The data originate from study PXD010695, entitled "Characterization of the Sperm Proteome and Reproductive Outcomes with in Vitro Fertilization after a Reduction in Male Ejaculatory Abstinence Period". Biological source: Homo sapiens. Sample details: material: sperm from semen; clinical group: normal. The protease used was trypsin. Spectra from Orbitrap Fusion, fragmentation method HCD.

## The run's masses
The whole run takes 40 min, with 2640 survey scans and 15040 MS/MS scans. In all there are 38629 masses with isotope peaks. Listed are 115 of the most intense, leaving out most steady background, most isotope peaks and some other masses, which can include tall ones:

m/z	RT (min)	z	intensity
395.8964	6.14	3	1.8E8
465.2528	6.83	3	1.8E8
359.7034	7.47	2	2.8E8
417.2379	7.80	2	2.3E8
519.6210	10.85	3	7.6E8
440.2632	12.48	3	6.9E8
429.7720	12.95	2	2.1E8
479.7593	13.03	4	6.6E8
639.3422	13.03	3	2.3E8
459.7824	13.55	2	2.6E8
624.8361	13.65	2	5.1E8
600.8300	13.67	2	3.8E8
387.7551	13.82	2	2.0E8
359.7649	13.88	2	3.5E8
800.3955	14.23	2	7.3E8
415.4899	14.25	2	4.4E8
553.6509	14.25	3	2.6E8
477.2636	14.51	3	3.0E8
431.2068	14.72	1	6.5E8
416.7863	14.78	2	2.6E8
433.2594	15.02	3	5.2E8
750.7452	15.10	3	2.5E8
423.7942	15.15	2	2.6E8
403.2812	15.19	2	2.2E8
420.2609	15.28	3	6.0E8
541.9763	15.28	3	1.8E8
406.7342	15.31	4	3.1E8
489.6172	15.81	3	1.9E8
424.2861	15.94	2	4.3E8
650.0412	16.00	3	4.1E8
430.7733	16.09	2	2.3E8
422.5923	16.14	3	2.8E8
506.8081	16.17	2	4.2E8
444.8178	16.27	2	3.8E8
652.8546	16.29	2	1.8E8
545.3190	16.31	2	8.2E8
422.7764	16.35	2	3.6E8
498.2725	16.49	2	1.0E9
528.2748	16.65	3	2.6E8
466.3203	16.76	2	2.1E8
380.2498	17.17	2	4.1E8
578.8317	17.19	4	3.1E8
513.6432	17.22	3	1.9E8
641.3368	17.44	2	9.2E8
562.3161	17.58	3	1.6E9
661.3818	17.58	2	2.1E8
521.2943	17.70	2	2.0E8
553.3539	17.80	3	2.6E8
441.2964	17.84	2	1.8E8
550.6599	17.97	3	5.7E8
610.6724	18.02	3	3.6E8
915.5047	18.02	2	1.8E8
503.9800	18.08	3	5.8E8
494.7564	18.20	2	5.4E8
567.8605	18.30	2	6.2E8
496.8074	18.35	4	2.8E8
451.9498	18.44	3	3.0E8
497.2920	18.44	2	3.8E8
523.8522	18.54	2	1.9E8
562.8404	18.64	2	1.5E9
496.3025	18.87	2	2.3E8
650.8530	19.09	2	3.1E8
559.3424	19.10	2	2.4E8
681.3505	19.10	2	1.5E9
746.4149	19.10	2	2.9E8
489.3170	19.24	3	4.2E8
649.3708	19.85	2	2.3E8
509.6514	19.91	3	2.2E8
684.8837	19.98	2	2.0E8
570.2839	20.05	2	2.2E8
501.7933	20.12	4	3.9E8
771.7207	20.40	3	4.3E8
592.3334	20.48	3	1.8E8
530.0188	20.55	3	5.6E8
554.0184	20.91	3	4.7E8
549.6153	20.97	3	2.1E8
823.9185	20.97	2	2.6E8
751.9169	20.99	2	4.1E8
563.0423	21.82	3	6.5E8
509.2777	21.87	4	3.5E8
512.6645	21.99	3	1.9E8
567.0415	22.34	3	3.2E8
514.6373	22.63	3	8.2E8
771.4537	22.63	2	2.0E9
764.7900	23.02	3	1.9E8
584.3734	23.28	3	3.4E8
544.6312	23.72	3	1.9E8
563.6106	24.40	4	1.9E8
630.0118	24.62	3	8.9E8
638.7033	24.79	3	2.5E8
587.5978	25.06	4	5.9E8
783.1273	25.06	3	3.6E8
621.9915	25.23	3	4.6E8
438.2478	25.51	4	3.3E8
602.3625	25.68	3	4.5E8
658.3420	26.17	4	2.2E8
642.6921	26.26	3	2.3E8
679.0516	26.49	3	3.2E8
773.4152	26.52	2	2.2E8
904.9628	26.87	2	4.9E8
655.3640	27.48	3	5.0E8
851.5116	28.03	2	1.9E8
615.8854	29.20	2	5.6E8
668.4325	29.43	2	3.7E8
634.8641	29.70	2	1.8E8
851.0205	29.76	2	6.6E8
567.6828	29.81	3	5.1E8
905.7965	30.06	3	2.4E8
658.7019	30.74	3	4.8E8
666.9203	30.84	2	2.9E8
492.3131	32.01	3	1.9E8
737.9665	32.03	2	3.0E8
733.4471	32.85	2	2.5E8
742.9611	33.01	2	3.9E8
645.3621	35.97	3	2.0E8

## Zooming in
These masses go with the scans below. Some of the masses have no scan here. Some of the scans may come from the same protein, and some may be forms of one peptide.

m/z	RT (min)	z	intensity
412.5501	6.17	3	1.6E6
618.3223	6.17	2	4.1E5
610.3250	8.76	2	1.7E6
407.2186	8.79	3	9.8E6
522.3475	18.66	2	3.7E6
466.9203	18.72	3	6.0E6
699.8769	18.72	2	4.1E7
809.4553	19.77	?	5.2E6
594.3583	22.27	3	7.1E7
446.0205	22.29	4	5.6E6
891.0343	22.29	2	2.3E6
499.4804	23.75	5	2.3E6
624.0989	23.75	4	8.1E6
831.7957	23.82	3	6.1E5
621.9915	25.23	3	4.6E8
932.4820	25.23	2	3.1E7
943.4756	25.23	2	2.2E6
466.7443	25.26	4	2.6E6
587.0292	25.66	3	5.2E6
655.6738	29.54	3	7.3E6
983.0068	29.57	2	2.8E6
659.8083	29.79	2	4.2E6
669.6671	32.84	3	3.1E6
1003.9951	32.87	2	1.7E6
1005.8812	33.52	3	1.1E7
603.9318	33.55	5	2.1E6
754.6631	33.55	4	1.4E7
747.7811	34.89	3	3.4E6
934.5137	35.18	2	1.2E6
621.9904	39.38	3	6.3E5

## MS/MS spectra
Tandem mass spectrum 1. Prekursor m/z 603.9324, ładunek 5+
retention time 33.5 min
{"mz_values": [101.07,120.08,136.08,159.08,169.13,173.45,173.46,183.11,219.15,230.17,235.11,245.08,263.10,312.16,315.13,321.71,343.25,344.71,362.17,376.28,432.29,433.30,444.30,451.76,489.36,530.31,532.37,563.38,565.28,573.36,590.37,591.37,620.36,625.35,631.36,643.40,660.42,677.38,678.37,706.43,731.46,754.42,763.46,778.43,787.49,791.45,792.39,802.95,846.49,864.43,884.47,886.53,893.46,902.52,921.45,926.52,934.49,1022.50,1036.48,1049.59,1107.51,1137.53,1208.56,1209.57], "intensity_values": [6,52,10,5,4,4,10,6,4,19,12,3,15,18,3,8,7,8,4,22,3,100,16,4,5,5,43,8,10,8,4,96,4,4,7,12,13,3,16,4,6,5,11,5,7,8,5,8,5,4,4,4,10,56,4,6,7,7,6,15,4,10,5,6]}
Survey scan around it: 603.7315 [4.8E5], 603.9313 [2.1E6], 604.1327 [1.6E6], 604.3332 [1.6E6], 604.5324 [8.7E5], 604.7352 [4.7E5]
Assigned peaks:
376.28,y(1) +K[TMT6plex]
433.30,y(2) +G
532.37,y(3) +V
660.42,y(4) +Q
731.46,y(5) +A
846.49,y(6) +N[Deamidated]
934.49,y(13)++
343.25,b(1) +[TMT6plex]-I
444.30,b(2) +T
591.37,b(3) +F
787.49,b(5) +PV
902.52,b(6) +D
1049.59,b(7) +F
643.40,y(4)-NH3
573.36,b(3)-H2O
563.38,a(3)
159.08,internal TG
235.11,internal DF-CO
245.08,internal DE
263.10,internal DF
312.16,internal PVD
315.13,internal N[Deamidated]AQ
362.17,internal VDF
530.31,internal GDK[TMT6plex]
620.36,internal DK[TMT6plex]F
631.36,internal TGDK[TMT6plex]
677.38,internal GDK[TMT6plex]F
101.07,imm(Q)
120.08,imm(F)
230.17,cleaved tag
Likeliest peptide: [TMT6plex]-ITFPVDFVTGDK[TMT6plex]FDEN[Deamidated]AQVGK[TMT6plex] - fairly confident, 95%
Protein: Phosphoglycerate kinase 2 (PGK2, P07205)

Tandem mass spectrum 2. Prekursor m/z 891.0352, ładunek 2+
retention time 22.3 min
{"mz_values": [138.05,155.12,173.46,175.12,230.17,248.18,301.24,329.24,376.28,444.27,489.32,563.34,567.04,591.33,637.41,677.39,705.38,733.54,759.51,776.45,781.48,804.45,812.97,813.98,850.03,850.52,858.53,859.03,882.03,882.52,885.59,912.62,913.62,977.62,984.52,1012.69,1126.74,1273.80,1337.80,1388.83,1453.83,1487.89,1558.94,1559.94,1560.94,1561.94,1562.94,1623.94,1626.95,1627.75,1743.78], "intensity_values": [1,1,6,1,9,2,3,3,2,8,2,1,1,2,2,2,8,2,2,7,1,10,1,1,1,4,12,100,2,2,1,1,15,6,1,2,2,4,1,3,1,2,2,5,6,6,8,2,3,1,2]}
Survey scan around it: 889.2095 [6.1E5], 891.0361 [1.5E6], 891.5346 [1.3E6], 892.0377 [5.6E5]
Assigned peaks:
376.28,y(1) +K[TMT6plex]
733.54,y(2) +K[TMT6plex]
977.62,y(4) +PM[Oxidation]
489.32,y(4)++
1337.80,y(7) +FNV
329.24,b(1) +[TMT6plex]-V
444.27,b(2) +D
591.33,b(3) +F
705.38,b(4) +N
804.45,b(5) +V
913.62,y(4)-CH4SO
1012.69,y(5)-CH4SO
1126.74,y(6)-CH4SO
1273.80,y(7)-CH4SO
1388.83,y(8)-CH4SO
301.24,a(1)
563.34,a(3)
677.39,a(4)
776.45,a(5)
859.03,prec-CH4SO++
882.03,prec-H2O++
882.52,prec-NH3++
230.17,cleaved tag
Likeliest peptide: [TMT6plex]-VDFNVPM[Oxidation]K[TMT6plex]K[TMT6plex] - confident, 99%
Protein: Phosphoglycerate kinase 2 (PGK2, P07205)

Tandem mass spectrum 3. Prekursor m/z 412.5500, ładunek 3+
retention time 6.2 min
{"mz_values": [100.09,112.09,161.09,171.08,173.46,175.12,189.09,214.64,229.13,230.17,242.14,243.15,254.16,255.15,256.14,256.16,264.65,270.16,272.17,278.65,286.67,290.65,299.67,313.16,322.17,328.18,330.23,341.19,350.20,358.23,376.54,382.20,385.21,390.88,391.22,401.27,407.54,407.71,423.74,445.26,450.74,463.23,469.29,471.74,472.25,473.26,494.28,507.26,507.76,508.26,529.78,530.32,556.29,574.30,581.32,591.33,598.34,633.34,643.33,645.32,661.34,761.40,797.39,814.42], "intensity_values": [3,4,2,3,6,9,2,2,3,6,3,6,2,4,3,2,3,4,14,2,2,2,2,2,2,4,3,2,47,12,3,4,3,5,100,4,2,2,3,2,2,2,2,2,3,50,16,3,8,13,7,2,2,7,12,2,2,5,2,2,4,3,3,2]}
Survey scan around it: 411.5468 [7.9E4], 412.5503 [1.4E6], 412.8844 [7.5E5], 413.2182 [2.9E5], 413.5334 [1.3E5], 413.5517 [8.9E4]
Assigned peaks:
175.12,y(1) +R
272.17,y(2) +P
214.64,y(3)++ +R
382.20,y(6)++ +TSM[Oxidation]
358.23,b(1) +[TMT6plex]-Q
473.26,b(2) +D
574.30,b(3) +T
661.34,b(4) +S
254.16,y(2)-H2O
255.15,y(2)-NH3
598.34,y(5)-CH4SO
645.32,y(5)-NH3
350.20,y(6)-CH4SO++
814.42,y(7)-CH4SO
643.33,b(4)-H2O
330.23,a(1)
445.26,a(2)
633.34,a(4)
391.22,prec-CH4SO+++
112.09,imm(R-NH3)
230.17,cleaved tag
Likeliest peptide: [TMT6plex]-QDTSM[Oxidation]RPR - confident, 99%
Protein: Izumo sperm-egg fusion protein 4 (IZUMO4, Q1ZYL8)

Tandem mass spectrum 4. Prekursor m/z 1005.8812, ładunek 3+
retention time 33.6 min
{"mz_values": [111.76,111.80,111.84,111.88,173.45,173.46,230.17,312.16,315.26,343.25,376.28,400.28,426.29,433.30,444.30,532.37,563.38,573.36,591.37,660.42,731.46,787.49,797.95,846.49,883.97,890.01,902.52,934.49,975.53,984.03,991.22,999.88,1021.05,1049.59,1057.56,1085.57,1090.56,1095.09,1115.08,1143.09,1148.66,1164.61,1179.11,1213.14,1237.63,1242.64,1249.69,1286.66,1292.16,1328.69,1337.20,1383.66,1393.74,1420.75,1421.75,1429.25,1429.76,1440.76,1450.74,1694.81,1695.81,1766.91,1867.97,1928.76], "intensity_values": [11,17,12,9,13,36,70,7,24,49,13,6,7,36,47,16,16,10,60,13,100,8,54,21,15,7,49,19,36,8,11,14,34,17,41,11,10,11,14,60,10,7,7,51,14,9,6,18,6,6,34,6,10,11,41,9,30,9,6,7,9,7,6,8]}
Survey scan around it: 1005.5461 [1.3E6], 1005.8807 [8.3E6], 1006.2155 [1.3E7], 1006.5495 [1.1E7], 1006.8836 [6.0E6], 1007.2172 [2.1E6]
The same neutral mass as scan 1, at another charge and at about the same time. The peaks in common include scan 1's b(7), y(1), y(2), y(3), y(4), y(5), y(6) and y(13)++.
Assigned peaks:
376.28,y(1) +K[TMT6plex]
433.30,y(2) +G
532.37,y(3) +V
660.42,y(4) +Q
731.46,y(5) +A
846.49,y(6) +N[Deamidated]
975.53,y(7) +E
1090.56,y(8) +D
1237.63,y(9) +F
797.95,y(10)++ +K[TMT6plex]
883.97,y(12)++ +GD
1867.97,y(13) +T
934.49,y(13)++
984.03,y(14)++ +V
1057.56,y(15)++ +F
1115.08,y(16)++ +D
1164.61,y(17)++ +V
1213.14,y(18)++ +P
1286.66,y(19)++ +F
1337.20,y(20)++ +T
343.25,b(1) +[TMT6plex]-I
444.30,b(2) +T
591.37,b(3) +F
787.49,b(5) +PV
902.52,b(6) +D
1049.59,b(7) +F
1148.66,b(8) +V
1249.69,b(9) +T
1421.75,b(11) +GD
890.01,b(12)++ +K[TMT6plex]
1021.05,b(14)++ +FD
1085.57,b(15)++ +E
1143.09,b(16)++ +N[Deamidated]
1242.64,b(18)++ +AQ
1328.69,y(20)-NH3++
426.29,b(2)-H2O
573.36,b(3)-H2O
315.26,a(1)
563.38,a(3)
999.88,prec-H2O+++
312.16,internal PVD
230.17,cleaved tag
Likeliest peptide: [TMT6plex]-ITFPVDFVTGDK[TMT6plex]FDEN[Deamidated]AQVGK[TMT6plex] - confident, 99%
Protein: Phosphoglycerate kinase 2 (PGK2, P07205)

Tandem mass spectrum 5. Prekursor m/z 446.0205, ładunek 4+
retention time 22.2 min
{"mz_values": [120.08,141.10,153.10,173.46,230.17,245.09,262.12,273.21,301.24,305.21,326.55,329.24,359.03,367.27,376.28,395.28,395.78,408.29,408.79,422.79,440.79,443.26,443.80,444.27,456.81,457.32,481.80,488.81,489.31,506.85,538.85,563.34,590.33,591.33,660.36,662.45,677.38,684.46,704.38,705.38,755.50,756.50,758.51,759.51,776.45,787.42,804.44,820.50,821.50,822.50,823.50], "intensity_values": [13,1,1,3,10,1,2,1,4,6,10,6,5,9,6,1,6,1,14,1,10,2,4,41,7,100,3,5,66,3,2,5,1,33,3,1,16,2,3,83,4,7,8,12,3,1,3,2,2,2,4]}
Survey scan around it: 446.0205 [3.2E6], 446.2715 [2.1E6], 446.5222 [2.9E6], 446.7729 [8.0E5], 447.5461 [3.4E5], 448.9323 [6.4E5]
Same neutral mass as scan 2, in a different charge state and at about the same time. The peaks in common include that scan's b(1), b(2), b(3), b(4), b(5), y(1) and y(4)++.
Assigned peaks:
376.28,y(1) +K[TMT6plex]
367.27,y(2)++ +K[TMT6plex]
440.79,y(3)++ +M[Oxidation]
489.31,y(4)++ +P
326.55,y(4)+++
538.85,y(5)++ +V
329.24,b(1) +[TMT6plex]-V
444.27,b(2) +D
591.33,b(3) +F
705.38,b(4) +N
804.44,b(5) +V
408.79,y(3)-CH4SO++
457.32,y(4)-CH4SO++
506.85,y(5)-CH4SO++
787.42,b(5)-NH3
301.24,a(1)
563.34,a(3)
677.38,a(4)
776.45,a(5)
245.09,internal PM[Oxidation]
262.12,internal FN
120.08,imm(F)
230.17,cleaved tag
Likeliest peptide: [TMT6plex]-VDFNVPM[Oxidation]K[TMT6plex]K[TMT6plex] - confident, 99%
Protein: Phosphoglycerate kinase 2 (PGK2, P07205)

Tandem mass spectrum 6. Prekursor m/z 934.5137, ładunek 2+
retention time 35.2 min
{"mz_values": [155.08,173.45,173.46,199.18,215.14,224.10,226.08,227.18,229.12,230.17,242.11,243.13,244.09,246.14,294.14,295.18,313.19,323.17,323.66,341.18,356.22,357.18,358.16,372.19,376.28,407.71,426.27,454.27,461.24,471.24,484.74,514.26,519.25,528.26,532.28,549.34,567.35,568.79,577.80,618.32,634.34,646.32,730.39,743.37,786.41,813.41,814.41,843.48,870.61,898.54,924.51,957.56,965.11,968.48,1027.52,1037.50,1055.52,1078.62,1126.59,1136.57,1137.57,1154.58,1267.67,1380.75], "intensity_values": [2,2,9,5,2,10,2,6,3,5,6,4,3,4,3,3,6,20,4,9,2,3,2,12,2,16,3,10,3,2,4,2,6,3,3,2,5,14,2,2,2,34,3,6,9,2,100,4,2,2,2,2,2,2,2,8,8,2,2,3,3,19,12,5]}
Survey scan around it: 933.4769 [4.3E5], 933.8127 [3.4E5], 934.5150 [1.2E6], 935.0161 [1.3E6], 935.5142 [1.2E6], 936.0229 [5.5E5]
Assigned peaks:
246.14,y(2) +NL
957.56,y(9)
461.24,b(2) +[TMT6plex]-AC[Carbamidomethyl]
532.28,b(3) +A
646.32,b(4) +N
743.37,b(5) +P
814.41,b(6) +A
968.48,b(8) +PG
1055.52,b(9) +S
1154.58,b(10) +V
1267.67,b(11) +I
1380.75,b(12) +L
229.12,y(2)-NH3
357.18,y(3)-H2O
358.16,y(3)-NH3
471.24,y(4)-NH3
514.26,b(3)-H2O
1037.50,b(9)-H2O
1136.57,b(10)-H2O
618.32,a(4)
786.41,a(6)
1027.52,a(9)
1126.59,a(10)
155.08,internal PG
199.18,internal IL-CO
215.14,internal LE-CO
224.10,internal PGS-H2O
226.08,internal EN-H2O
227.18,internal IL
242.11,internal PGS
243.13,internal LE
244.09,internal EN
323.17,internal PAPG
341.18,internal PGSV
356.22,internal LLE
454.27,internal PGSVI
567.35,internal PGSVIL
230.17,cleaved tag
1137.57,b(10)-H2O isotope
Likeliest peptide: [TMT6plex]-AC[Carbamidomethyl]ANPAPGSVILLENL - confident, 99%
Protein: Phosphoglycerate kinase 2 (PGK2, P07205)

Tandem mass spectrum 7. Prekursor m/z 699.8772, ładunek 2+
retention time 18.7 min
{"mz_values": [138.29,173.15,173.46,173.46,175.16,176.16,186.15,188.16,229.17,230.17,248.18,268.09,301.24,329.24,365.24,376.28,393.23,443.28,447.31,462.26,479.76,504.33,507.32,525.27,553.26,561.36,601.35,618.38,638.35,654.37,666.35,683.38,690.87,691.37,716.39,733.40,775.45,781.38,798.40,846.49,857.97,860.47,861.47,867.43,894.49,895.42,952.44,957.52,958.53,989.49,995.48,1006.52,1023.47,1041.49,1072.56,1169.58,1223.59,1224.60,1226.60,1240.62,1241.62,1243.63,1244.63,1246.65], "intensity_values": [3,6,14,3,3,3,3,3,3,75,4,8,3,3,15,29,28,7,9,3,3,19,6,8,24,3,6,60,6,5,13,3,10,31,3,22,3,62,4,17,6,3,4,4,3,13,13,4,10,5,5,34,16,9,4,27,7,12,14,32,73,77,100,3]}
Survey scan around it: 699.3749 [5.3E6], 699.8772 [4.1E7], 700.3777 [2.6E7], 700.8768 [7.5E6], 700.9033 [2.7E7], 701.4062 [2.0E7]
Assigned peaks:
376.28,y(1) +K[TMT6plex]
447.31,y(2) +A
504.33,y(3) +G
618.38,y(4) +N
733.40,y(5) +D
846.49,y(6) +L
1006.52,y(7) +C[Carbamidomethyl]
393.23,b(1) +[TMT6plex]-Y
553.26,b(2) +C[Carbamidomethyl]
666.35,b(3) +L
781.38,b(4) +D
895.42,b(5) +N
952.44,b(6) +G
1023.47,b(7) +A
601.35,y(4)-NH3
989.49,y(7)-NH3
365.24,a(1)
525.27,a(2)
638.35,a(3)
867.43,a(5)
995.48,a(7)
690.87,prec-H2O++
691.37,prec-NH3++
230.17,cleaved tag
Likeliest peptide: [TMT6plex]-YC[Carbamidomethyl]LDNGAK[TMT6plex] - confident, 99%
Protein: Phosphoglycerate kinase 2 (PGK2, P07205)

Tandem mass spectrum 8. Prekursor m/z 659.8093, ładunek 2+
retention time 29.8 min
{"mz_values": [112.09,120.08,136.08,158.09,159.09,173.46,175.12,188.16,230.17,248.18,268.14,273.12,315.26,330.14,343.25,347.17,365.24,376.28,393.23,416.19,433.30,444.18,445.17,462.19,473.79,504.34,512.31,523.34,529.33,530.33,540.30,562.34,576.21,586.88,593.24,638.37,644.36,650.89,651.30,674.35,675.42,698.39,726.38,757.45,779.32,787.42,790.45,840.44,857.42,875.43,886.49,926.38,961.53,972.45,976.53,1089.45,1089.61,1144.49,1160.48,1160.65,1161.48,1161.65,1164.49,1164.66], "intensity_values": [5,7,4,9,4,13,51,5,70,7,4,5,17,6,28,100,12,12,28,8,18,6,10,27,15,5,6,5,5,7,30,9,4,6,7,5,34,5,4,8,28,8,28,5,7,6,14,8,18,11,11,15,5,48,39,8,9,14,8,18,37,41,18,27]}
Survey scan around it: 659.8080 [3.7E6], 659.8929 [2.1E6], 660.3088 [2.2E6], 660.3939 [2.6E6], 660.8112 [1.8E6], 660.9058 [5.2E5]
Assigned peaks: none
Likeliest peptide: unknown

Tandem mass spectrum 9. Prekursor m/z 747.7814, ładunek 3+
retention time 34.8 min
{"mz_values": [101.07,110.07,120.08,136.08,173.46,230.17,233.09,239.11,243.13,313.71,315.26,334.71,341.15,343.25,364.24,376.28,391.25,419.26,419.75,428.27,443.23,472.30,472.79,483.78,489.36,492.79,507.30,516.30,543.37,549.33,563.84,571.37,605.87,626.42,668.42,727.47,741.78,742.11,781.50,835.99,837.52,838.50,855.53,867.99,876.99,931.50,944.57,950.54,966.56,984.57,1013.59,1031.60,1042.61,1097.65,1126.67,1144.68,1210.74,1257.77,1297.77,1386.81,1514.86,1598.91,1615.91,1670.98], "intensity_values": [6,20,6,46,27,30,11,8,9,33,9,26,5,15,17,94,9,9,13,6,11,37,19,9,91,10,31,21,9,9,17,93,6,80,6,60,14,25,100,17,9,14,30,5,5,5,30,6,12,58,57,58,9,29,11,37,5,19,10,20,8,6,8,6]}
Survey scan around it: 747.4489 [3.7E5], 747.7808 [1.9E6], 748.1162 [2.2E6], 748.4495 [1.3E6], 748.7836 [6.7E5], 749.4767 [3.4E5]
Assigned peaks:
376.28,y(1) +K[TMT6plex]
489.36,y(2) +L
626.42,y(3) +H
313.71,y(3)++
727.47,y(4) +T
364.24,y(4)++
855.53,y(5) +Q
428.27,y(5)++
984.57,y(6) +E
492.79,y(6)++
1097.65,y(7) +L
549.33,y(7)++
1210.74,y(8) +L
605.87,y(8)++
1297.77,y(9) +S
1670.98,y(12) +PLY
835.99,y(12)++
343.25,b(1) +[TMT6plex]-I
472.30,b(2) +E
571.37,b(3) +V
668.42,b(4) +P
781.50,b(5) +L
944.57,b(6) +Y
1031.60,b(7) +S
1144.68,b(8) +L
1257.77,b(9) +L
1386.81,b(10) +E
1514.86,b(11) +Q
1615.91,b(12) +T
876.99,b(13)++ +H
837.52,y(5)-H2O
838.50,y(5)-NH3
419.26,y(5)-H2O++
419.75,y(5)-NH3++
966.56,y(6)-H2O
483.78,y(6)-H2O++
1013.59,b(7)-H2O
1126.67,b(8)-H2O
867.99,b(13)-H2O++
315.26,a(1)
543.37,a(3)
741.78,prec-H2O+++
239.11,internal TH
243.13,internal LE
101.07,imm(Q)
110.07,imm(H)
136.08,imm(Y)
230.17,cleaved tag
742.11,prec-H2O+++ isotope
Likeliest peptide: [TMT6plex]-IEVPLYSLLEQTHLK[TMT6plex] - confident, 99%
Protein: Heat shock protein 105 kDa (HSPH1, Q92598)

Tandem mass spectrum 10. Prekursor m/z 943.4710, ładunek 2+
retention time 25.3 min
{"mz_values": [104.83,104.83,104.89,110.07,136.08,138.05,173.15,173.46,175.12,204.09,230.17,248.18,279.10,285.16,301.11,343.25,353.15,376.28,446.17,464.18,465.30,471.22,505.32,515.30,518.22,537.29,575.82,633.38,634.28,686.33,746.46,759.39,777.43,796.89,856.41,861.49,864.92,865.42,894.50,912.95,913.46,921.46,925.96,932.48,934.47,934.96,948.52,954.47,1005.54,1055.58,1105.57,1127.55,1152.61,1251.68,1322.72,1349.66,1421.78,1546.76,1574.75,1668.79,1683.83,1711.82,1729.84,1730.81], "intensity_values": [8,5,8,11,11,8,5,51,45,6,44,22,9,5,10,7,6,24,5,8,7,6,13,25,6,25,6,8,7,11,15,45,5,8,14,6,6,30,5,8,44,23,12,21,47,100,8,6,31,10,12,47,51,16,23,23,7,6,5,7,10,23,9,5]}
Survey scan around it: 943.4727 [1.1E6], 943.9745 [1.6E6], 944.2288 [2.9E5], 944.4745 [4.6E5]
Assigned peaks: none
Likeliest peptide: unknown

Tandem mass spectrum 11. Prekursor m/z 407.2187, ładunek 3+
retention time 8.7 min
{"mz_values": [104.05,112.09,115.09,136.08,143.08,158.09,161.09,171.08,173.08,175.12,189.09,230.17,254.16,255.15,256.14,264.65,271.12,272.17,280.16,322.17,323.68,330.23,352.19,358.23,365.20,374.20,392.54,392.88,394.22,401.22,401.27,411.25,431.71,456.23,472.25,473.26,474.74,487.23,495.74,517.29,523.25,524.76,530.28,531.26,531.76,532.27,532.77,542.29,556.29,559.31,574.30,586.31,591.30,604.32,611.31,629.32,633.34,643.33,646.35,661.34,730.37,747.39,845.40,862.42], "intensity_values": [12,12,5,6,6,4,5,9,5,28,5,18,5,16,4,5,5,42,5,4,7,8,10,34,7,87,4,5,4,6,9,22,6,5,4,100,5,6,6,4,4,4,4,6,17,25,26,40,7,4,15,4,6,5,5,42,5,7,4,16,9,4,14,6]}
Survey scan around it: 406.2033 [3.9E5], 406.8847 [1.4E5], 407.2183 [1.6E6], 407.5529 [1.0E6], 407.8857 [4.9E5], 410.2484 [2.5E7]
Against scan 3, this peptide measures about 15.99 Da lighter. Shared peaks include that scan's b(1), b(2), b(3), b(4), y(1) and y(2). Shifted by that mass, divided by the ion's charge: scan 3's y(6)++ to 374.20.
Assigned peaks:
175.12,y(1) +R
272.17,y(2) +P
559.31,y(4) +MR
280.16,y(4)++
646.35,y(5) +S
323.68,y(5)++
747.39,y(6) +T
374.20,y(6)++
862.42,y(7) +D
431.71,y(7)++
358.23,b(1) +[TMT6plex]-Q
473.26,b(2) +D
574.30,b(3) +T
661.34,b(4) +S
474.74,b(6)++ +MR
158.09,y(1)-NH3
254.16,y(2)-H2O
255.15,y(2)-NH3
411.25,y(3)-NH3
542.29,y(4)-NH3
629.32,y(5)-NH3
730.37,y(6)-NH3
365.20,y(6)-H2O++
845.40,y(7)-NH3
456.23,b(2)-NH3
556.29,b(3)-H2O
643.33,b(4)-H2O
330.23,a(1)
633.34,a(4)
401.22,prec-H2O+++
161.09,internal TS-CO
171.08,internal TS-H2O
189.09,internal TS
104.05,imm(M)
112.09,imm(R-NH3)
230.17,cleaved tag
Likeliest peptide: [TMT6plex]-QDTSMRPR - confident, 99%
Protein: Izumo sperm-egg fusion protein 4 (IZUMO4, Q1ZYL8)

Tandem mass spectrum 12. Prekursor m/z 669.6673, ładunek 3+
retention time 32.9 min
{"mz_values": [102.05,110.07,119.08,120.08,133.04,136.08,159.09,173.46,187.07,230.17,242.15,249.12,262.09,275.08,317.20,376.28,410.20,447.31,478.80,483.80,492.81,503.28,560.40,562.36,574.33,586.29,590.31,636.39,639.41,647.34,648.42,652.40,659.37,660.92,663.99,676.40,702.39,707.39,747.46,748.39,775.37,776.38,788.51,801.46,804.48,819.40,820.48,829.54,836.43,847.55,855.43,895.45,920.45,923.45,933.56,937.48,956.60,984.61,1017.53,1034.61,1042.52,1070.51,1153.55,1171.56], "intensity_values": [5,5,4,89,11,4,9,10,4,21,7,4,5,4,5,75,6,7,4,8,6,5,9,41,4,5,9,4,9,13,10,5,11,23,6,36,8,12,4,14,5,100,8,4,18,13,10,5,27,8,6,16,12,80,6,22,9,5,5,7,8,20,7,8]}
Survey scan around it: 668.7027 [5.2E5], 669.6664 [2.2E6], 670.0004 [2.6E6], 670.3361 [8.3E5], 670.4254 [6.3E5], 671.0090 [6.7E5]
Assigned peaks:
376.28,y(1) +K[TMT6plex]
562.36,y(2) +W
676.40,y(3) +N
836.43,y(4) +C[Carbamidomethyl]
937.48,y(5) +T
317.20,b(1) +[TMT6plex]-S
503.28,b(2) +W
590.31,b(3) +S
647.34,b(4) +G
776.38,b(5) +E
923.45,b(6) +F
1070.51,b(7) +F
1171.56,b(8) +T
659.37,y(3)-NH3
819.40,y(4)-NH3
410.20,y(4)-NH3++
920.45,y(5)-NH3
1153.55,b(8)-H2O
748.39,a(5)
895.45,a(6)
1042.52,a(7)
663.99,prec-NH3+++
187.07,internal GE
249.12,internal FT
262.09,internal TC[Carbamidomethyl]
275.08,internal C[Carbamidomethyl]N
102.05,imm(E)
120.08,imm(F)
133.04,imm(C(cam))
159.09,imm(W)
230.17,cleaved tag
Likeliest peptide: [TMT6plex]-SWSGEFFTC[Carbamidomethyl]NWK[TMT6plex] - confident, 99%
Protein: EF-hand calcium-binding domain-containing protein 5 (EFCAB5, A4FU69)

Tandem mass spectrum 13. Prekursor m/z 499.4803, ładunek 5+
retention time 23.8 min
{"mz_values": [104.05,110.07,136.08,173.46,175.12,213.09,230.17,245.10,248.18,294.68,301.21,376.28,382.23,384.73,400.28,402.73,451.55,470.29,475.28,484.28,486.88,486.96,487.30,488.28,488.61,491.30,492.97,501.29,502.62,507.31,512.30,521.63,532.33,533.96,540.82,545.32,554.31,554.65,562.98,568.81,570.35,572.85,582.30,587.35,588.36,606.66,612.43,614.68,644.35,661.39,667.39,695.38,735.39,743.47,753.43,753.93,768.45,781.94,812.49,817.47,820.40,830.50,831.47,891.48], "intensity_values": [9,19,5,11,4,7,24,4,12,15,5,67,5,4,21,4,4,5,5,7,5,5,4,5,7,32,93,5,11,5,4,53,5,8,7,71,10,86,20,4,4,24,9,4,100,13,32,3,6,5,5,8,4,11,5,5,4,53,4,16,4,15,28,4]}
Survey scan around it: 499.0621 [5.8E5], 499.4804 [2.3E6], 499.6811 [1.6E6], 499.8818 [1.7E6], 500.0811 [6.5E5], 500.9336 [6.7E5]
Assigned peaks:
376.28,y(1) +K[TMT6plex]
491.30,y(2) +D
588.36,y(3) +P
294.68,y(3)++
735.39,y(4) +M[Oxidation]
301.21,b(1) +[TMT6plex]-A
400.28,b(2) +V
612.43,b(4) +VL
743.47,b(5) +M
830.50,b(6) +S
484.28,b(7)++ +H
540.82,b(8)++ +L
753.43,b(12)++
502.62,b(12)+++
781.94,b(13)++ +G
521.63,b(13)+++
831.47,b(14)++ +V
554.65,b(14)+++
570.35,y(3)-H2O
812.49,b(6)-H2O
475.28,b(7)-H2O++
213.09,internal PD
245.10,internal PM[Oxidation]
104.05,imm(M)
110.07,imm(H)
230.17,cleaved tag
753.93,b(12)++ isotope
Likeliest peptide: [TMT6plex]-AVVLMSHLGRPDGVPM[Oxidation]PDK[TMT6plex] - confident, 99%
Protein: Phosphoglycerate kinase 2 (PGK2, P07205)

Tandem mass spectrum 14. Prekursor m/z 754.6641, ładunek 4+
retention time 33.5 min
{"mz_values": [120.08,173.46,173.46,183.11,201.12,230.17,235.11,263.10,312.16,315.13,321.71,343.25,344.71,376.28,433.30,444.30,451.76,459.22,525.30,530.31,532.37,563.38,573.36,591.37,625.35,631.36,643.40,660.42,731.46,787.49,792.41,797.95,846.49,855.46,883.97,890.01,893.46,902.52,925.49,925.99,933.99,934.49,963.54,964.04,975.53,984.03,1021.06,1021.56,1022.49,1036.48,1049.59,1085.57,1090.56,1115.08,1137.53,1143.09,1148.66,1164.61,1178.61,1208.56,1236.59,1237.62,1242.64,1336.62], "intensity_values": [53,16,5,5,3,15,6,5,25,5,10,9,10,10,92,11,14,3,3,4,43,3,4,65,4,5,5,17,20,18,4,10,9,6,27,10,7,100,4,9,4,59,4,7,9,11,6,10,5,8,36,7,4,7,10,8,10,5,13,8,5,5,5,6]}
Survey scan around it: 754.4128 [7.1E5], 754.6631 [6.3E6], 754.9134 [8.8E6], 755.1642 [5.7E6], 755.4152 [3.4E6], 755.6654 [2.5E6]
The same neutral mass as scan 1, at another charge and at about the same time. Recurring here: that scan's b(7), y(1), y(2), y(3), y(4), y(5), y(6) and y(13)++.
Assigned peaks:
376.28,y(1) +K[TMT6plex]
433.30,y(2) +G
532.37,y(3) +V
660.42,y(4) +Q
731.46,y(5) +A
846.49,y(6) +N[Deamidated]
975.53,y(7) +E
1090.56,y(8) +D
1237.62,y(9) +F
797.95,y(10)++ +K[TMT6plex]
855.46,y(11)++ +D
883.97,y(12)++ +G
934.49,y(13)++ +T
984.03,y(14)++ +V
1115.08,y(16)++ +DF
1164.61,y(17)++ +V
343.25,b(1) +[TMT6plex]-I
444.30,b(2) +T
591.37,b(3) +F
787.49,b(5) +PV
902.52,b(6) +D
1049.59,b(7) +F
1148.66,b(8) +V
890.01,b(12)++
963.54,b(13)++ +F
1021.06,b(14)++ +D
1085.57,b(15)++ +E
1143.09,b(16)++ +N[Deamidated]
1178.61,b(17)++ +A
1242.64,b(18)++ +Q
643.40,y(4)-NH3
925.49,y(13)-H2O++
925.99,y(13)-NH3++
573.36,b(3)-H2O
563.38,a(3)
183.11,internal VT-H2O
201.12,internal VT
235.11,internal DF-CO
263.10,internal DF
312.16,internal PVD
315.13,internal N[Deamidated]AQ
459.22,internal FPVD
530.31,internal GDK[TMT6plex]
631.36,internal TGDK[TMT6plex]
120.08,imm(F)
230.17,cleaved tag
964.04,b(13)++ isotope
1021.56,b(14)++ isotope
Likeliest peptide: [TMT6plex]-ITFPVDFVTGDK[TMT6plex]FDEN[Deamidated]AQVGK[TMT6plex] - confident, 99%
Protein: Phosphoglycerate kinase 2 (PGK2, P07205)

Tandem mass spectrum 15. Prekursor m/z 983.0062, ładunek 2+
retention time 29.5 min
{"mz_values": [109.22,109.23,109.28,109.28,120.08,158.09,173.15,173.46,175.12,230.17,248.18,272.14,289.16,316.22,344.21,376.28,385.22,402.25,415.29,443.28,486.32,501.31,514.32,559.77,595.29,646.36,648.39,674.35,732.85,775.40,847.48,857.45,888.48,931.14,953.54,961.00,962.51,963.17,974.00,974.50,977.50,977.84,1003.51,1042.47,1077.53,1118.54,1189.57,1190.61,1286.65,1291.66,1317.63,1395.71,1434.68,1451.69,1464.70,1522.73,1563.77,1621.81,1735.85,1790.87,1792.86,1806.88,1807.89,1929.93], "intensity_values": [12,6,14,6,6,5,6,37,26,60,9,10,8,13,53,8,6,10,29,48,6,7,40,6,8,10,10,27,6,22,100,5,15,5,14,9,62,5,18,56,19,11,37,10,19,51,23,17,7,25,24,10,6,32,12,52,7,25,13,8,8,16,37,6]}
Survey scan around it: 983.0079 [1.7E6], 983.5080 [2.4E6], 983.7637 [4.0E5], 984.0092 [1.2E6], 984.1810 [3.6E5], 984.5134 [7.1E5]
Assigned peaks:
175.12,y(1) +R
289.16,y(2) +N
402.25,y(3) +L
501.31,y(4) +V
648.39,y(5) +F
847.48,y(7) +AQ
962.51,y(8) +D
1077.53,y(9) +D
1190.61,y(10) +L
1291.66,y(11) +T
1451.69,y(12) +C[Carbamidomethyl]
1522.73,y(13) +A
1621.81,y(14) +V
344.21,b(1) +[TMT6plex]-N
443.28,b(2) +V
514.32,b(3) +A
674.35,b(4) +C[Carbamidomethyl]
775.40,b(5) +T
888.48,b(6) +L
1003.51,b(7) +D
1118.54,b(8) +D
1189.57,b(9) +A
1317.63,b(10) +Q
1464.70,b(11) +F
1563.77,b(12) +V
158.09,y(1)-NH3
272.14,y(2)-NH3
385.22,y(3)-NH3
1434.68,y(12)-NH3
316.22,a(1)
415.29,a(2)
486.32,a(3)
646.36,a(4)
974.00,prec-H2O++
974.50,prec-NH3++
120.08,imm(F)
230.17,cleaved tag
Likeliest peptide: [TMT6plex]-NVAC[Carbamidomethyl]TLDDAQFVLNR - confident, 99%
Protein: EF-hand calcium-binding domain-containing protein 5 (EFCAB5, A4FU69)

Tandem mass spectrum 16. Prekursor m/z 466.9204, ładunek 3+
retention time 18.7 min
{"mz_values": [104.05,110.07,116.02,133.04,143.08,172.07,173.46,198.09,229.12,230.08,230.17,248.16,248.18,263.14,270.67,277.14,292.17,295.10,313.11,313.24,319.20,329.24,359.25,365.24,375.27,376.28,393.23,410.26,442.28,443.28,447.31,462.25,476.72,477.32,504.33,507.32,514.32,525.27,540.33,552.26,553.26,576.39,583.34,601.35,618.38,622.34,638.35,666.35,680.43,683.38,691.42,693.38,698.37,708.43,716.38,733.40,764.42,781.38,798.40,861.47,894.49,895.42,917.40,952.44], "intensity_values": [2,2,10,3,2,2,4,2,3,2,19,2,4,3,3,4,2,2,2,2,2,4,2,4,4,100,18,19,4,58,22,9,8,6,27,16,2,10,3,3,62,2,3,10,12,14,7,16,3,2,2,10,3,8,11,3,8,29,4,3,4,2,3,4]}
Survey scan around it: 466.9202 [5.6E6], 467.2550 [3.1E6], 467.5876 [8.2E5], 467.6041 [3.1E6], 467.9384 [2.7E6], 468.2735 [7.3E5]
The same neutral mass as scan 7, in a different charge state and at about the same time. Recurring here: that scan's b(4), b(5), b(6), y(1), y(2), y(3), y(4) and y(5).
Assigned peaks:
376.28,y(1) +K[TMT6plex]
447.31,y(2) +A
504.33,y(3) +G
618.38,y(4) +N
733.40,y(5) +D
393.23,b(1) +[TMT6plex]-Y
553.26,b(2) +C[Carbamidomethyl]
666.35,b(3) +L
781.38,b(4) +D
895.42,b(5) +N
952.44,b(6) +G
359.25,y(1)-NH3
601.35,y(4)-NH3
716.38,y(5)-NH3
365.24,a(1)
525.27,a(2)
638.35,a(3)
172.07,internal NG
229.12,internal LD
230.08,internal DN
133.04,imm(C(cam))
230.17,cleaved tag
Likeliest peptide: [TMT6plex]-YC[Carbamidomethyl]LDNGAK[TMT6plex] - confident, 99%
Protein: Phosphoglycerate kinase 2 (PGK2, P07205)
Likely also present: [TMT6plex]-VNPPAADMK[TMT6plex] (3+), giving b(2) 443.28, y(2) 507.32, b(3) 540.33, y(3) 622.34, y(4) 693.38, b(5) 708.43, y(5) 764.42, y(6) 861.47, b(7) 894.49

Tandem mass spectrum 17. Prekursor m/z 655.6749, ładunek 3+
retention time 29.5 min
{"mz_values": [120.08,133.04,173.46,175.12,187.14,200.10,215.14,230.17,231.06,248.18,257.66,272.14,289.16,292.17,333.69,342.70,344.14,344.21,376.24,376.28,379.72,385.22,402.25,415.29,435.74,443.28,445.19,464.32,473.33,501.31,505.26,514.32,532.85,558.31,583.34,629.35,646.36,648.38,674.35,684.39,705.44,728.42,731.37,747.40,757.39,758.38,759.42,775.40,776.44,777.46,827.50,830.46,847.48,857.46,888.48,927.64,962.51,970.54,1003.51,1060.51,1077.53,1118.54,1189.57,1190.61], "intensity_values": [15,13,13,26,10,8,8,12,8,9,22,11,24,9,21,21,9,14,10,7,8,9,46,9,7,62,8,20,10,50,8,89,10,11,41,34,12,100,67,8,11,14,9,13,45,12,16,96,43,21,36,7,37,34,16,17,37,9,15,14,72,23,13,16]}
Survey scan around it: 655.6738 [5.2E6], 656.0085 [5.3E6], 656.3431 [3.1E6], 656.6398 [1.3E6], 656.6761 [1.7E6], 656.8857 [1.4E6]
Same neutral mass as scan 15, in a different charge state and at about the same time. The peaks in common include that scan's y(2), y(3), y(4), y(5), y(7), y(8), y(9) and y(10).
Assigned peaks:
175.12,y(1) +R
289.16,y(2) +N
402.25,y(3) +L
501.31,y(4) +V
648.38,y(5) +F
776.44,y(6) +Q
847.48,y(7) +A
962.51,y(8) +D
1077.53,y(9) +D
1190.61,y(10) +L
344.21,b(1) +[TMT6plex]-N
443.28,b(2) +V
514.32,b(3) +A
674.35,b(4) +C[Carbamidomethyl]
775.40,b(5) +T
888.48,b(6) +L
1003.51,b(7) +D
1118.54,b(8) +D
1189.57,b(9) +A
272.14,y(2)-NH3
385.22,y(3)-NH3
759.42,y(6)-NH3
830.46,y(7)-NH3
1060.51,y(9)-NH3
757.39,b(5)-H2O
415.29,a(2)
646.36,a(4)
747.40,a(5)
187.14,internal TL-CO
200.10,internal AQ
215.14,internal TL
231.06,internal DD
344.14,internal LDD
445.19,internal TLDD
120.08,imm(F)
133.04,imm(C(cam))
230.17,cleaved tag
Likeliest peptide: [TMT6plex]-NVAC[Carbamidomethyl]TLDDAQFVLNR - confident, 99%
Protein: EF-hand calcium-binding domain-containing protein 5 (EFCAB5, A4FU69)

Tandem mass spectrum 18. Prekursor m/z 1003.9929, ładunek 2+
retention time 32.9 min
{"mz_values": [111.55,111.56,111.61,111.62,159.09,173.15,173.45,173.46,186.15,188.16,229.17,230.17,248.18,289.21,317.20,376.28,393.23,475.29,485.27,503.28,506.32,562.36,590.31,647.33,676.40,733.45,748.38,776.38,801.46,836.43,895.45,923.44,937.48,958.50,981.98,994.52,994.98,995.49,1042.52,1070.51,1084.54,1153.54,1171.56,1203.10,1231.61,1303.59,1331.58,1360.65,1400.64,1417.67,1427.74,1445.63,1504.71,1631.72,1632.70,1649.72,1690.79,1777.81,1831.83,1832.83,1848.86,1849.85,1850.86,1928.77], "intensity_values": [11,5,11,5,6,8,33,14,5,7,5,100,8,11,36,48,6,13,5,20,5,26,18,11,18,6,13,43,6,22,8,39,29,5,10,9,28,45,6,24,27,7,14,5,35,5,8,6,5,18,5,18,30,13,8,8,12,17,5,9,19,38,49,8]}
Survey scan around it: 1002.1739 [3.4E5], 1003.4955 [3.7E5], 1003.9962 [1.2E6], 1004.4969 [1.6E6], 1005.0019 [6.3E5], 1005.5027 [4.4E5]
The same neutral mass as scan 12, in a different charge state and at about the same time. The peaks in common include scan 12's b(6), b(7), b(8), y(1), y(2), y(3), y(4) and y(5).
Assigned peaks:
376.28,y(1) +K[TMT6plex]
562.36,y(2) +W
676.40,y(3) +N
836.43,y(4) +C[Carbamidomethyl]
937.48,y(5) +T
1084.54,y(6) +F
1231.61,y(7) +F
1360.65,y(8) +E
1417.67,y(9) +G
1504.71,y(10) +S
1690.79,y(11) +W
317.20,b(1) +[TMT6plex]-S
503.28,b(2) +W
590.31,b(3) +S
647.33,b(4) +G
776.38,b(5) +E
923.44,b(6) +F
1070.51,b(7) +F
1171.56,b(8) +T
1331.58,b(9) +C[Carbamidomethyl]
1445.63,b(10) +N
1631.72,b(11) +W
1400.64,y(9)-NH3
485.27,b(2)-H2O
1153.54,b(8)-H2O
289.21,a(1)
475.29,a(2)
748.38,a(5)
895.45,a(6)
1042.52,a(7)
994.98,prec-H2O++
995.49,prec-NH3++
159.09,imm(W)
230.17,cleaved tag
Likeliest peptide: [TMT6plex]-SWSGEFFTC[Carbamidomethyl]NWK[TMT6plex] - confident, 99%
Protein: EF-hand calcium-binding domain-containing protein 5 (EFCAB5, A4FU69)

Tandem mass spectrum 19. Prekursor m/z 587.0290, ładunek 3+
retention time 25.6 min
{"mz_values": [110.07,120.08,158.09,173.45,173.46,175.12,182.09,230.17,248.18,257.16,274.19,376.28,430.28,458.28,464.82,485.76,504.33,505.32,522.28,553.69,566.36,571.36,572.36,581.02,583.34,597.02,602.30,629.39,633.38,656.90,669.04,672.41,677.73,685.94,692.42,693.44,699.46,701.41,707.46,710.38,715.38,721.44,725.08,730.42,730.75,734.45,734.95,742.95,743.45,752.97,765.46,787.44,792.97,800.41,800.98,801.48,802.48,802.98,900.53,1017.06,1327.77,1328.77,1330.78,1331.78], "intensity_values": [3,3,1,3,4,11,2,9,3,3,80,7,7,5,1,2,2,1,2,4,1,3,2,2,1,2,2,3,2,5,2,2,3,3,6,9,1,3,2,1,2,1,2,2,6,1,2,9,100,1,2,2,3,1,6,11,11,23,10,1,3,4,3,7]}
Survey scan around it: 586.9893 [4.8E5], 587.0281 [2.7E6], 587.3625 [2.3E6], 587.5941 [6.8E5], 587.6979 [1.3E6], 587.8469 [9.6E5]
Assigned peaks:
175.12,y(1) +R
274.19,y(2) +V
430.28,y(5)++ +K[TMT6plex]LD
458.28,b(1) +[TMT6plex]-K[Succinyl]
571.36,b(2) +L
672.41,b(3) +T
900.53,b(5) +LD
629.39,b(6)++ +K[TMT6plex]
685.94,b(7)++ +L
743.45,b(8)++ +D
158.09,y(1)-NH3
257.16,y(2)-NH3
734.45,b(8)-H2O++
581.02,prec-H2O+++
699.46,internal LDK[TMT6plex]L
701.41,internal DK[TMT6plex]LD
230.17,cleaved tag
734.95,b(8)-H2O++ isotope
Likeliest peptide: [TMT6plex]-K[Succinyl]LTLDK[TMT6plex]LDVR - fairly confident, 90%
Protein: Phosphoglycerate kinase 2 (PGK2, P07205)

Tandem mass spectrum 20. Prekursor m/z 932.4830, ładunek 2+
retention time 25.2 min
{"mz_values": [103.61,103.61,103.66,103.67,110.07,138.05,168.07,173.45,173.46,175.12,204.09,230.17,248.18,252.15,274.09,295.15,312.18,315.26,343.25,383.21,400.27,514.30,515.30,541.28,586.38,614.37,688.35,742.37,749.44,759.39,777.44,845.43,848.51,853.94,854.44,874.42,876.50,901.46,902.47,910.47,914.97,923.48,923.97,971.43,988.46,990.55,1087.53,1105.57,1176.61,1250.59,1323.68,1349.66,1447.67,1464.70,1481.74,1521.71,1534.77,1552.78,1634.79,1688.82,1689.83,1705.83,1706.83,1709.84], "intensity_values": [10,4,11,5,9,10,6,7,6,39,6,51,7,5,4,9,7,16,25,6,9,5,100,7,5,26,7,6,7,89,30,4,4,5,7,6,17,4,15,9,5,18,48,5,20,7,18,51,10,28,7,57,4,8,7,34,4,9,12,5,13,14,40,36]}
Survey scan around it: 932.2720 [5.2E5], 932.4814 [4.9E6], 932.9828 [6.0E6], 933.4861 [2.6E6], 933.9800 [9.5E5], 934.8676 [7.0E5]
Assigned peaks:
175.12,y(1) +R
312.18,y(2) +H
383.21,y(3) +A
541.28,y(5) +GT
688.35,y(6) +F
759.39,y(7) +A
874.42,y(8) +D
988.46,y(9) +N
1087.53,y(10) +V
1250.59,y(11) +Y
1349.66,y(12) +V
1464.70,y(13) +D
1521.71,y(14) +G
343.25,b(1) +[TMT6plex]-L
400.27,b(2) +G
515.30,b(3) +D
614.37,b(4) +V
777.44,b(5) +Y
876.50,b(6) +V
990.55,b(7) +N
1105.57,b(8) +D
1176.61,b(9) +A
1323.68,b(10) +F
1481.74,b(12) +GT
1552.78,b(13) +A
845.43,b(14)++ +H
295.15,y(2)-NH3
742.37,y(7)-NH3
971.43,y(9)-NH3
1447.67,y(13)-NH3
1534.77,b(13)-H2O
315.26,a(1)
586.38,a(4)
749.44,a(5)
848.51,a(6)
923.48,prec-H2O++
923.97,prec-NH3++
110.07,imm(H)
230.17,cleaved tag
Likeliest peptide: [TMT6plex]-LGDVYVNDAFGTAHR - confident, 99%
Protein: Phosphoglycerate kinase 2 (PGK2, P07205) (or a close relative)

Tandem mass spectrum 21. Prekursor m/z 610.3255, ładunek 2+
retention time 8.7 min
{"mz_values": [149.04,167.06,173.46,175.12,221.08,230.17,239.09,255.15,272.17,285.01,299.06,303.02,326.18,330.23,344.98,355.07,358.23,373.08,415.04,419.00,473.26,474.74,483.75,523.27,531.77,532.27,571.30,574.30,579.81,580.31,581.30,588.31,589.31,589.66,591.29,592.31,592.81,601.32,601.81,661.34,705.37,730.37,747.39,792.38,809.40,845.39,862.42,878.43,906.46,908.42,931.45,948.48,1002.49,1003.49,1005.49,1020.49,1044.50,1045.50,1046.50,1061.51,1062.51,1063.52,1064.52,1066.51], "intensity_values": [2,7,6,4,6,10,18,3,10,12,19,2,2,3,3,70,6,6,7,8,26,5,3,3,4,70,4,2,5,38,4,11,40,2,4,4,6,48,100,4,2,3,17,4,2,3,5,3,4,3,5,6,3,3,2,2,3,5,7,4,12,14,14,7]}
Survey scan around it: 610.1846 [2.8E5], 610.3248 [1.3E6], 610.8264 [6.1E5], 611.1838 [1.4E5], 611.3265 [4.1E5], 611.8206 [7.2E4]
Same neutral mass as scan 11, in a different charge state and at about the same time. Shared peaks include scan 11's b(2), b(3), b(4), b(6)++, y(1), y(2), y(6) and y(7).
Assigned peaks:
175.12,y(1) +R
272.17,y(2) +P
747.39,y(6)
862.42,y(7) +D
358.23,b(1) +[TMT6plex]-Q
473.26,b(2) +D
574.30,b(3) +T
661.34,b(4) +S
792.38,b(5) +M
948.48,b(6) +R
474.74,b(6)++
523.27,b(7)++ +P
255.15,y(2)-NH3
730.37,y(6)-NH3
845.39,y(7)-NH3
931.45,b(6)-NH3
330.23,a(1)
601.32,prec-H2O++
601.81,prec-NH3++
230.17,cleaved tag
Likeliest peptide: [TMT6plex]-QDTSMRPR - confident, 99%
Protein: Izumo sperm-egg fusion protein 4 (IZUMO4, Q1ZYL8)

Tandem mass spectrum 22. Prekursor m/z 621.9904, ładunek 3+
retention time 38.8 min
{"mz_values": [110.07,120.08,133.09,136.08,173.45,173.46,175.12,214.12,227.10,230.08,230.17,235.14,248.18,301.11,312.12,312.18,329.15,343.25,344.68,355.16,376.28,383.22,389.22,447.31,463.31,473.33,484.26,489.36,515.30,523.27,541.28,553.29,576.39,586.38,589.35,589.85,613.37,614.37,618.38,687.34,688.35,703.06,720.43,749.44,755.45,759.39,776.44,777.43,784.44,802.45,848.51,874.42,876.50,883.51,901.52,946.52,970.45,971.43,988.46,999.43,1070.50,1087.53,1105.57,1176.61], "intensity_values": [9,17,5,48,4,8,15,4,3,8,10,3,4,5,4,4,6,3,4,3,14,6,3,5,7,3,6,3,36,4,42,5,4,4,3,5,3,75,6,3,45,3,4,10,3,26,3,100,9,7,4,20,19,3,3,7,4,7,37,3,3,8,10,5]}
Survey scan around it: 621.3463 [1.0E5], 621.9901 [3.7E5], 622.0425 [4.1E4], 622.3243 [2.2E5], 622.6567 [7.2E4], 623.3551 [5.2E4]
Same neutral mass as scan 20, at another charge, but 14 min later. The peaks in common include that scan's y(2), y(3), y(5), y(6), y(7), y(8), y(9) and y(10).
Assigned peaks:
175.12,y(1) +R
312.18,y(2) +H
383.22,y(3) +A
484.26,y(4) +T
541.28,y(5) +G
688.35,y(6) +F
344.68,y(6)++
759.39,y(7) +A
874.42,y(8) +D
988.46,y(9) +N
1087.53,y(10) +V
343.25,b(1) +[TMT6plex]-L
515.30,b(3) +GD
614.37,b(4) +V
777.43,b(5) +Y
876.50,b(6) +V
1105.57,b(8) +ND
1176.61,b(9) +A
523.27,y(5)-H2O
970.45,y(9)-H2O
971.43,y(9)-NH3
1070.50,y(10)-NH3
586.38,a(4)
749.44,a(5)
848.51,a(6)
214.12,internal VN
230.08,internal ND
301.11,internal NDA
329.15,internal VND
110.07,imm(H)
120.08,imm(F)
136.08,imm(Y)
230.17,cleaved tag
Likeliest peptide: [TMT6plex]-LGDVYVNDAFGTAHR - confident, 99%
Protein: Phosphoglycerate kinase 2 (PGK2, P07205) (or a close relative)

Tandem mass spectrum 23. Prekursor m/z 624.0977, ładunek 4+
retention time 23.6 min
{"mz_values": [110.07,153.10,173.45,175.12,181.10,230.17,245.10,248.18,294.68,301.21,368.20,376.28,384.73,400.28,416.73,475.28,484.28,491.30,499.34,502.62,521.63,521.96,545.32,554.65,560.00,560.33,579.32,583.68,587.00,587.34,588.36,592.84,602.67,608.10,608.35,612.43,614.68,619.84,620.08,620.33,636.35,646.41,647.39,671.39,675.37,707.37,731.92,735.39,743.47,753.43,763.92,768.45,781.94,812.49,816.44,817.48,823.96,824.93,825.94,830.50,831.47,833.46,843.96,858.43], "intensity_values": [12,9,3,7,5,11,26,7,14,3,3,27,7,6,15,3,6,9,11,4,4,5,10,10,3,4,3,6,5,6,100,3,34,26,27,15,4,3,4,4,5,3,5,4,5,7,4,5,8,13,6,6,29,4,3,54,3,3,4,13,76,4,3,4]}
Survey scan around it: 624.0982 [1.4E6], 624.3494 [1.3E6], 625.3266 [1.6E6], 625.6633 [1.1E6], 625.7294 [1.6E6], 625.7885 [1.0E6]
The same neutral mass as scan 13, in a different charge state and at about the same time. Recurring here: scan 13's b(13)+++, b(14)++, b(14)+++, y(1), y(2), y(3), y(3)++ and y(4).
Assigned peaks:
376.28,y(1) +K[TMT6plex]
491.30,y(2) +D
588.36,y(3) +P
294.68,y(3)++
735.39,y(4) +M[Oxidation]
368.20,y(4)++
416.73,y(5)++ +P
707.37,y(11)++
763.92,y(12)++ +L
301.21,b(1) +[TMT6plex]-A
400.28,b(2) +V
499.34,b(3) +V
612.43,b(4) +L
743.47,b(5) +M
830.50,b(6) +S
484.28,b(7)++ +H
647.39,b(10)++ +LGR
753.43,b(12)++ +PD
502.62,b(12)+++
781.94,b(13)++ +G
521.63,b(13)+++
831.47,b(14)++ +V
554.65,b(14)+++
587.00,b(15)+++ +P
671.39,y(4)-CH4SO
768.45,y(5)-CH4SO
384.73,y(5)-CH4SO++
675.37,y(11)-CH4SO++
731.92,y(12)-CH4SO++
812.49,b(6)-H2O
475.28,b(7)-H2O++
560.33,b(9)-H2O++
608.10,prec-CH4SO++++
619.84,prec-NH3++++
245.10,internal PM[Oxidation]
110.07,imm(H)
230.17,cleaved tag
521.96,b(13)+++ isotope
608.35,prec-CH4SO++++ isotope
Likeliest peptide: [TMT6plex]-AVVLMSHLGRPDGVPM[Oxidation]PDK[TMT6plex] - confident, 99%
Protein: Phosphoglycerate kinase 2 (PGK2, P07205)

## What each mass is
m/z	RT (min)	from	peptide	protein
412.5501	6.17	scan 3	[TMT6plex]-QDTSM[Oxidation]RPR	IZUMO4
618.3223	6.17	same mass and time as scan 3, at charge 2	[TMT6plex]-QDTSM[Oxidation]RPR	IZUMO4
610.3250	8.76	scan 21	[TMT6plex]-QDTSMRPR	IZUMO4
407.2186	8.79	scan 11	[TMT6plex]-QDTSMRPR	IZUMO4
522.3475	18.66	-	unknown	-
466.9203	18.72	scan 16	[TMT6plex]-YC[Carbamidomethyl]LDNGAK[TMT6plex]	PGK2
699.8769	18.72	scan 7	[TMT6plex]-YC[Carbamidomethyl]LDNGAK[TMT6plex]	PGK2
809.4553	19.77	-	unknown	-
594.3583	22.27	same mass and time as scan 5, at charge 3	[TMT6plex]-VDFNVPM[Oxidation]K[TMT6plex]K[TMT6plex]	PGK2
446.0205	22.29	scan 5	[TMT6plex]-VDFNVPM[Oxidation]K[TMT6plex]K[TMT6plex]	PGK2
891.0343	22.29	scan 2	[TMT6plex]-VDFNVPM[Oxidation]K[TMT6plex]K[TMT6plex]	PGK2
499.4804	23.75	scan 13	[TMT6plex]-AVVLMSHLGRPDGVPM[Oxidation]PDK[TMT6plex]	PGK2
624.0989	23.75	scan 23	[TMT6plex]-AVVLMSHLGRPDGVPM[Oxidation]PDK[TMT6plex]	PGK2
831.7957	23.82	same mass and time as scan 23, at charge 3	[TMT6plex]-AVVLMSHLGRPDGVPM[Oxidation]PDK[TMT6plex]	PGK2
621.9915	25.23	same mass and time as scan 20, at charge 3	[TMT6plex]-LGDVYVNDAFGTAHR	PGK2 (or a close relative)
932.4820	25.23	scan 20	[TMT6plex]-LGDVYVNDAFGTAHR	PGK2 (or a close relative)
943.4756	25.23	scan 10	unknown	-
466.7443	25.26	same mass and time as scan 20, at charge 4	[TMT6plex]-LGDVYVNDAFGTAHR	PGK2 (or a close relative)
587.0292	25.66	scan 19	[TMT6plex]-K[Succinyl]LTLDK[TMT6plex]LDVR	PGK2
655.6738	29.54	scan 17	[TMT6plex]-NVAC[Carbamidomethyl]TLDDAQFVLNR	EFCAB5
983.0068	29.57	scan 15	[TMT6plex]-NVAC[Carbamidomethyl]TLDDAQFVLNR	EFCAB5
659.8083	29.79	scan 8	unknown	-
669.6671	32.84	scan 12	[TMT6plex]-SWSGEFFTC[Carbamidomethyl]NWK[TMT6plex]	EFCAB5
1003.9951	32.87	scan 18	[TMT6plex]-SWSGEFFTC[Carbamidomethyl]NWK[TMT6plex]	EFCAB5
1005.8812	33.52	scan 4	[TMT6plex]-ITFPVDFVTGDK[TMT6plex]FDEN[Deamidated]AQVGK[TMT6plex]	PGK2
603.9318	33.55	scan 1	[TMT6plex]-ITFPVDFVTGDK[TMT6plex]FDEN[Deamidated]AQVGK[TMT6plex]	PGK2
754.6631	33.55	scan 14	[TMT6plex]-ITFPVDFVTGDK[TMT6plex]FDEN[Deamidated]AQVGK[TMT6plex]	PGK2
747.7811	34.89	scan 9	[TMT6plex]-IEVPLYSLLEQTHLK[TMT6plex]	HSPH1
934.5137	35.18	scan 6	[TMT6plex]-AC[Carbamidomethyl]ANPAPGSVILLENL	PGK2
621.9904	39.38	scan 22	[TMT6plex]-LGDVYVNDAFGTAHR	PGK2 (or a close relative)

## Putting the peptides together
- Scans 1, 2, 4, 5, 6, 7, 13, 14, 16, 19, 20, 22 and 23: 7 peptides of Phosphoglycerate kinase 2 (PGK2, P07205). These scans cover residues 6-15, 23-31, 49-75, 107-122, 157-171 and 280-300 of its 417 residues. 1 of the peptides could also come from a close relative.
- Scans 12, 15, 17 and 18: 2 peptides of EF-hand calcium-binding domain-containing protein 5 (EFCAB5, A4FU69). These scans cover residues 755-766 and 1042-1056 of its 1503 residues.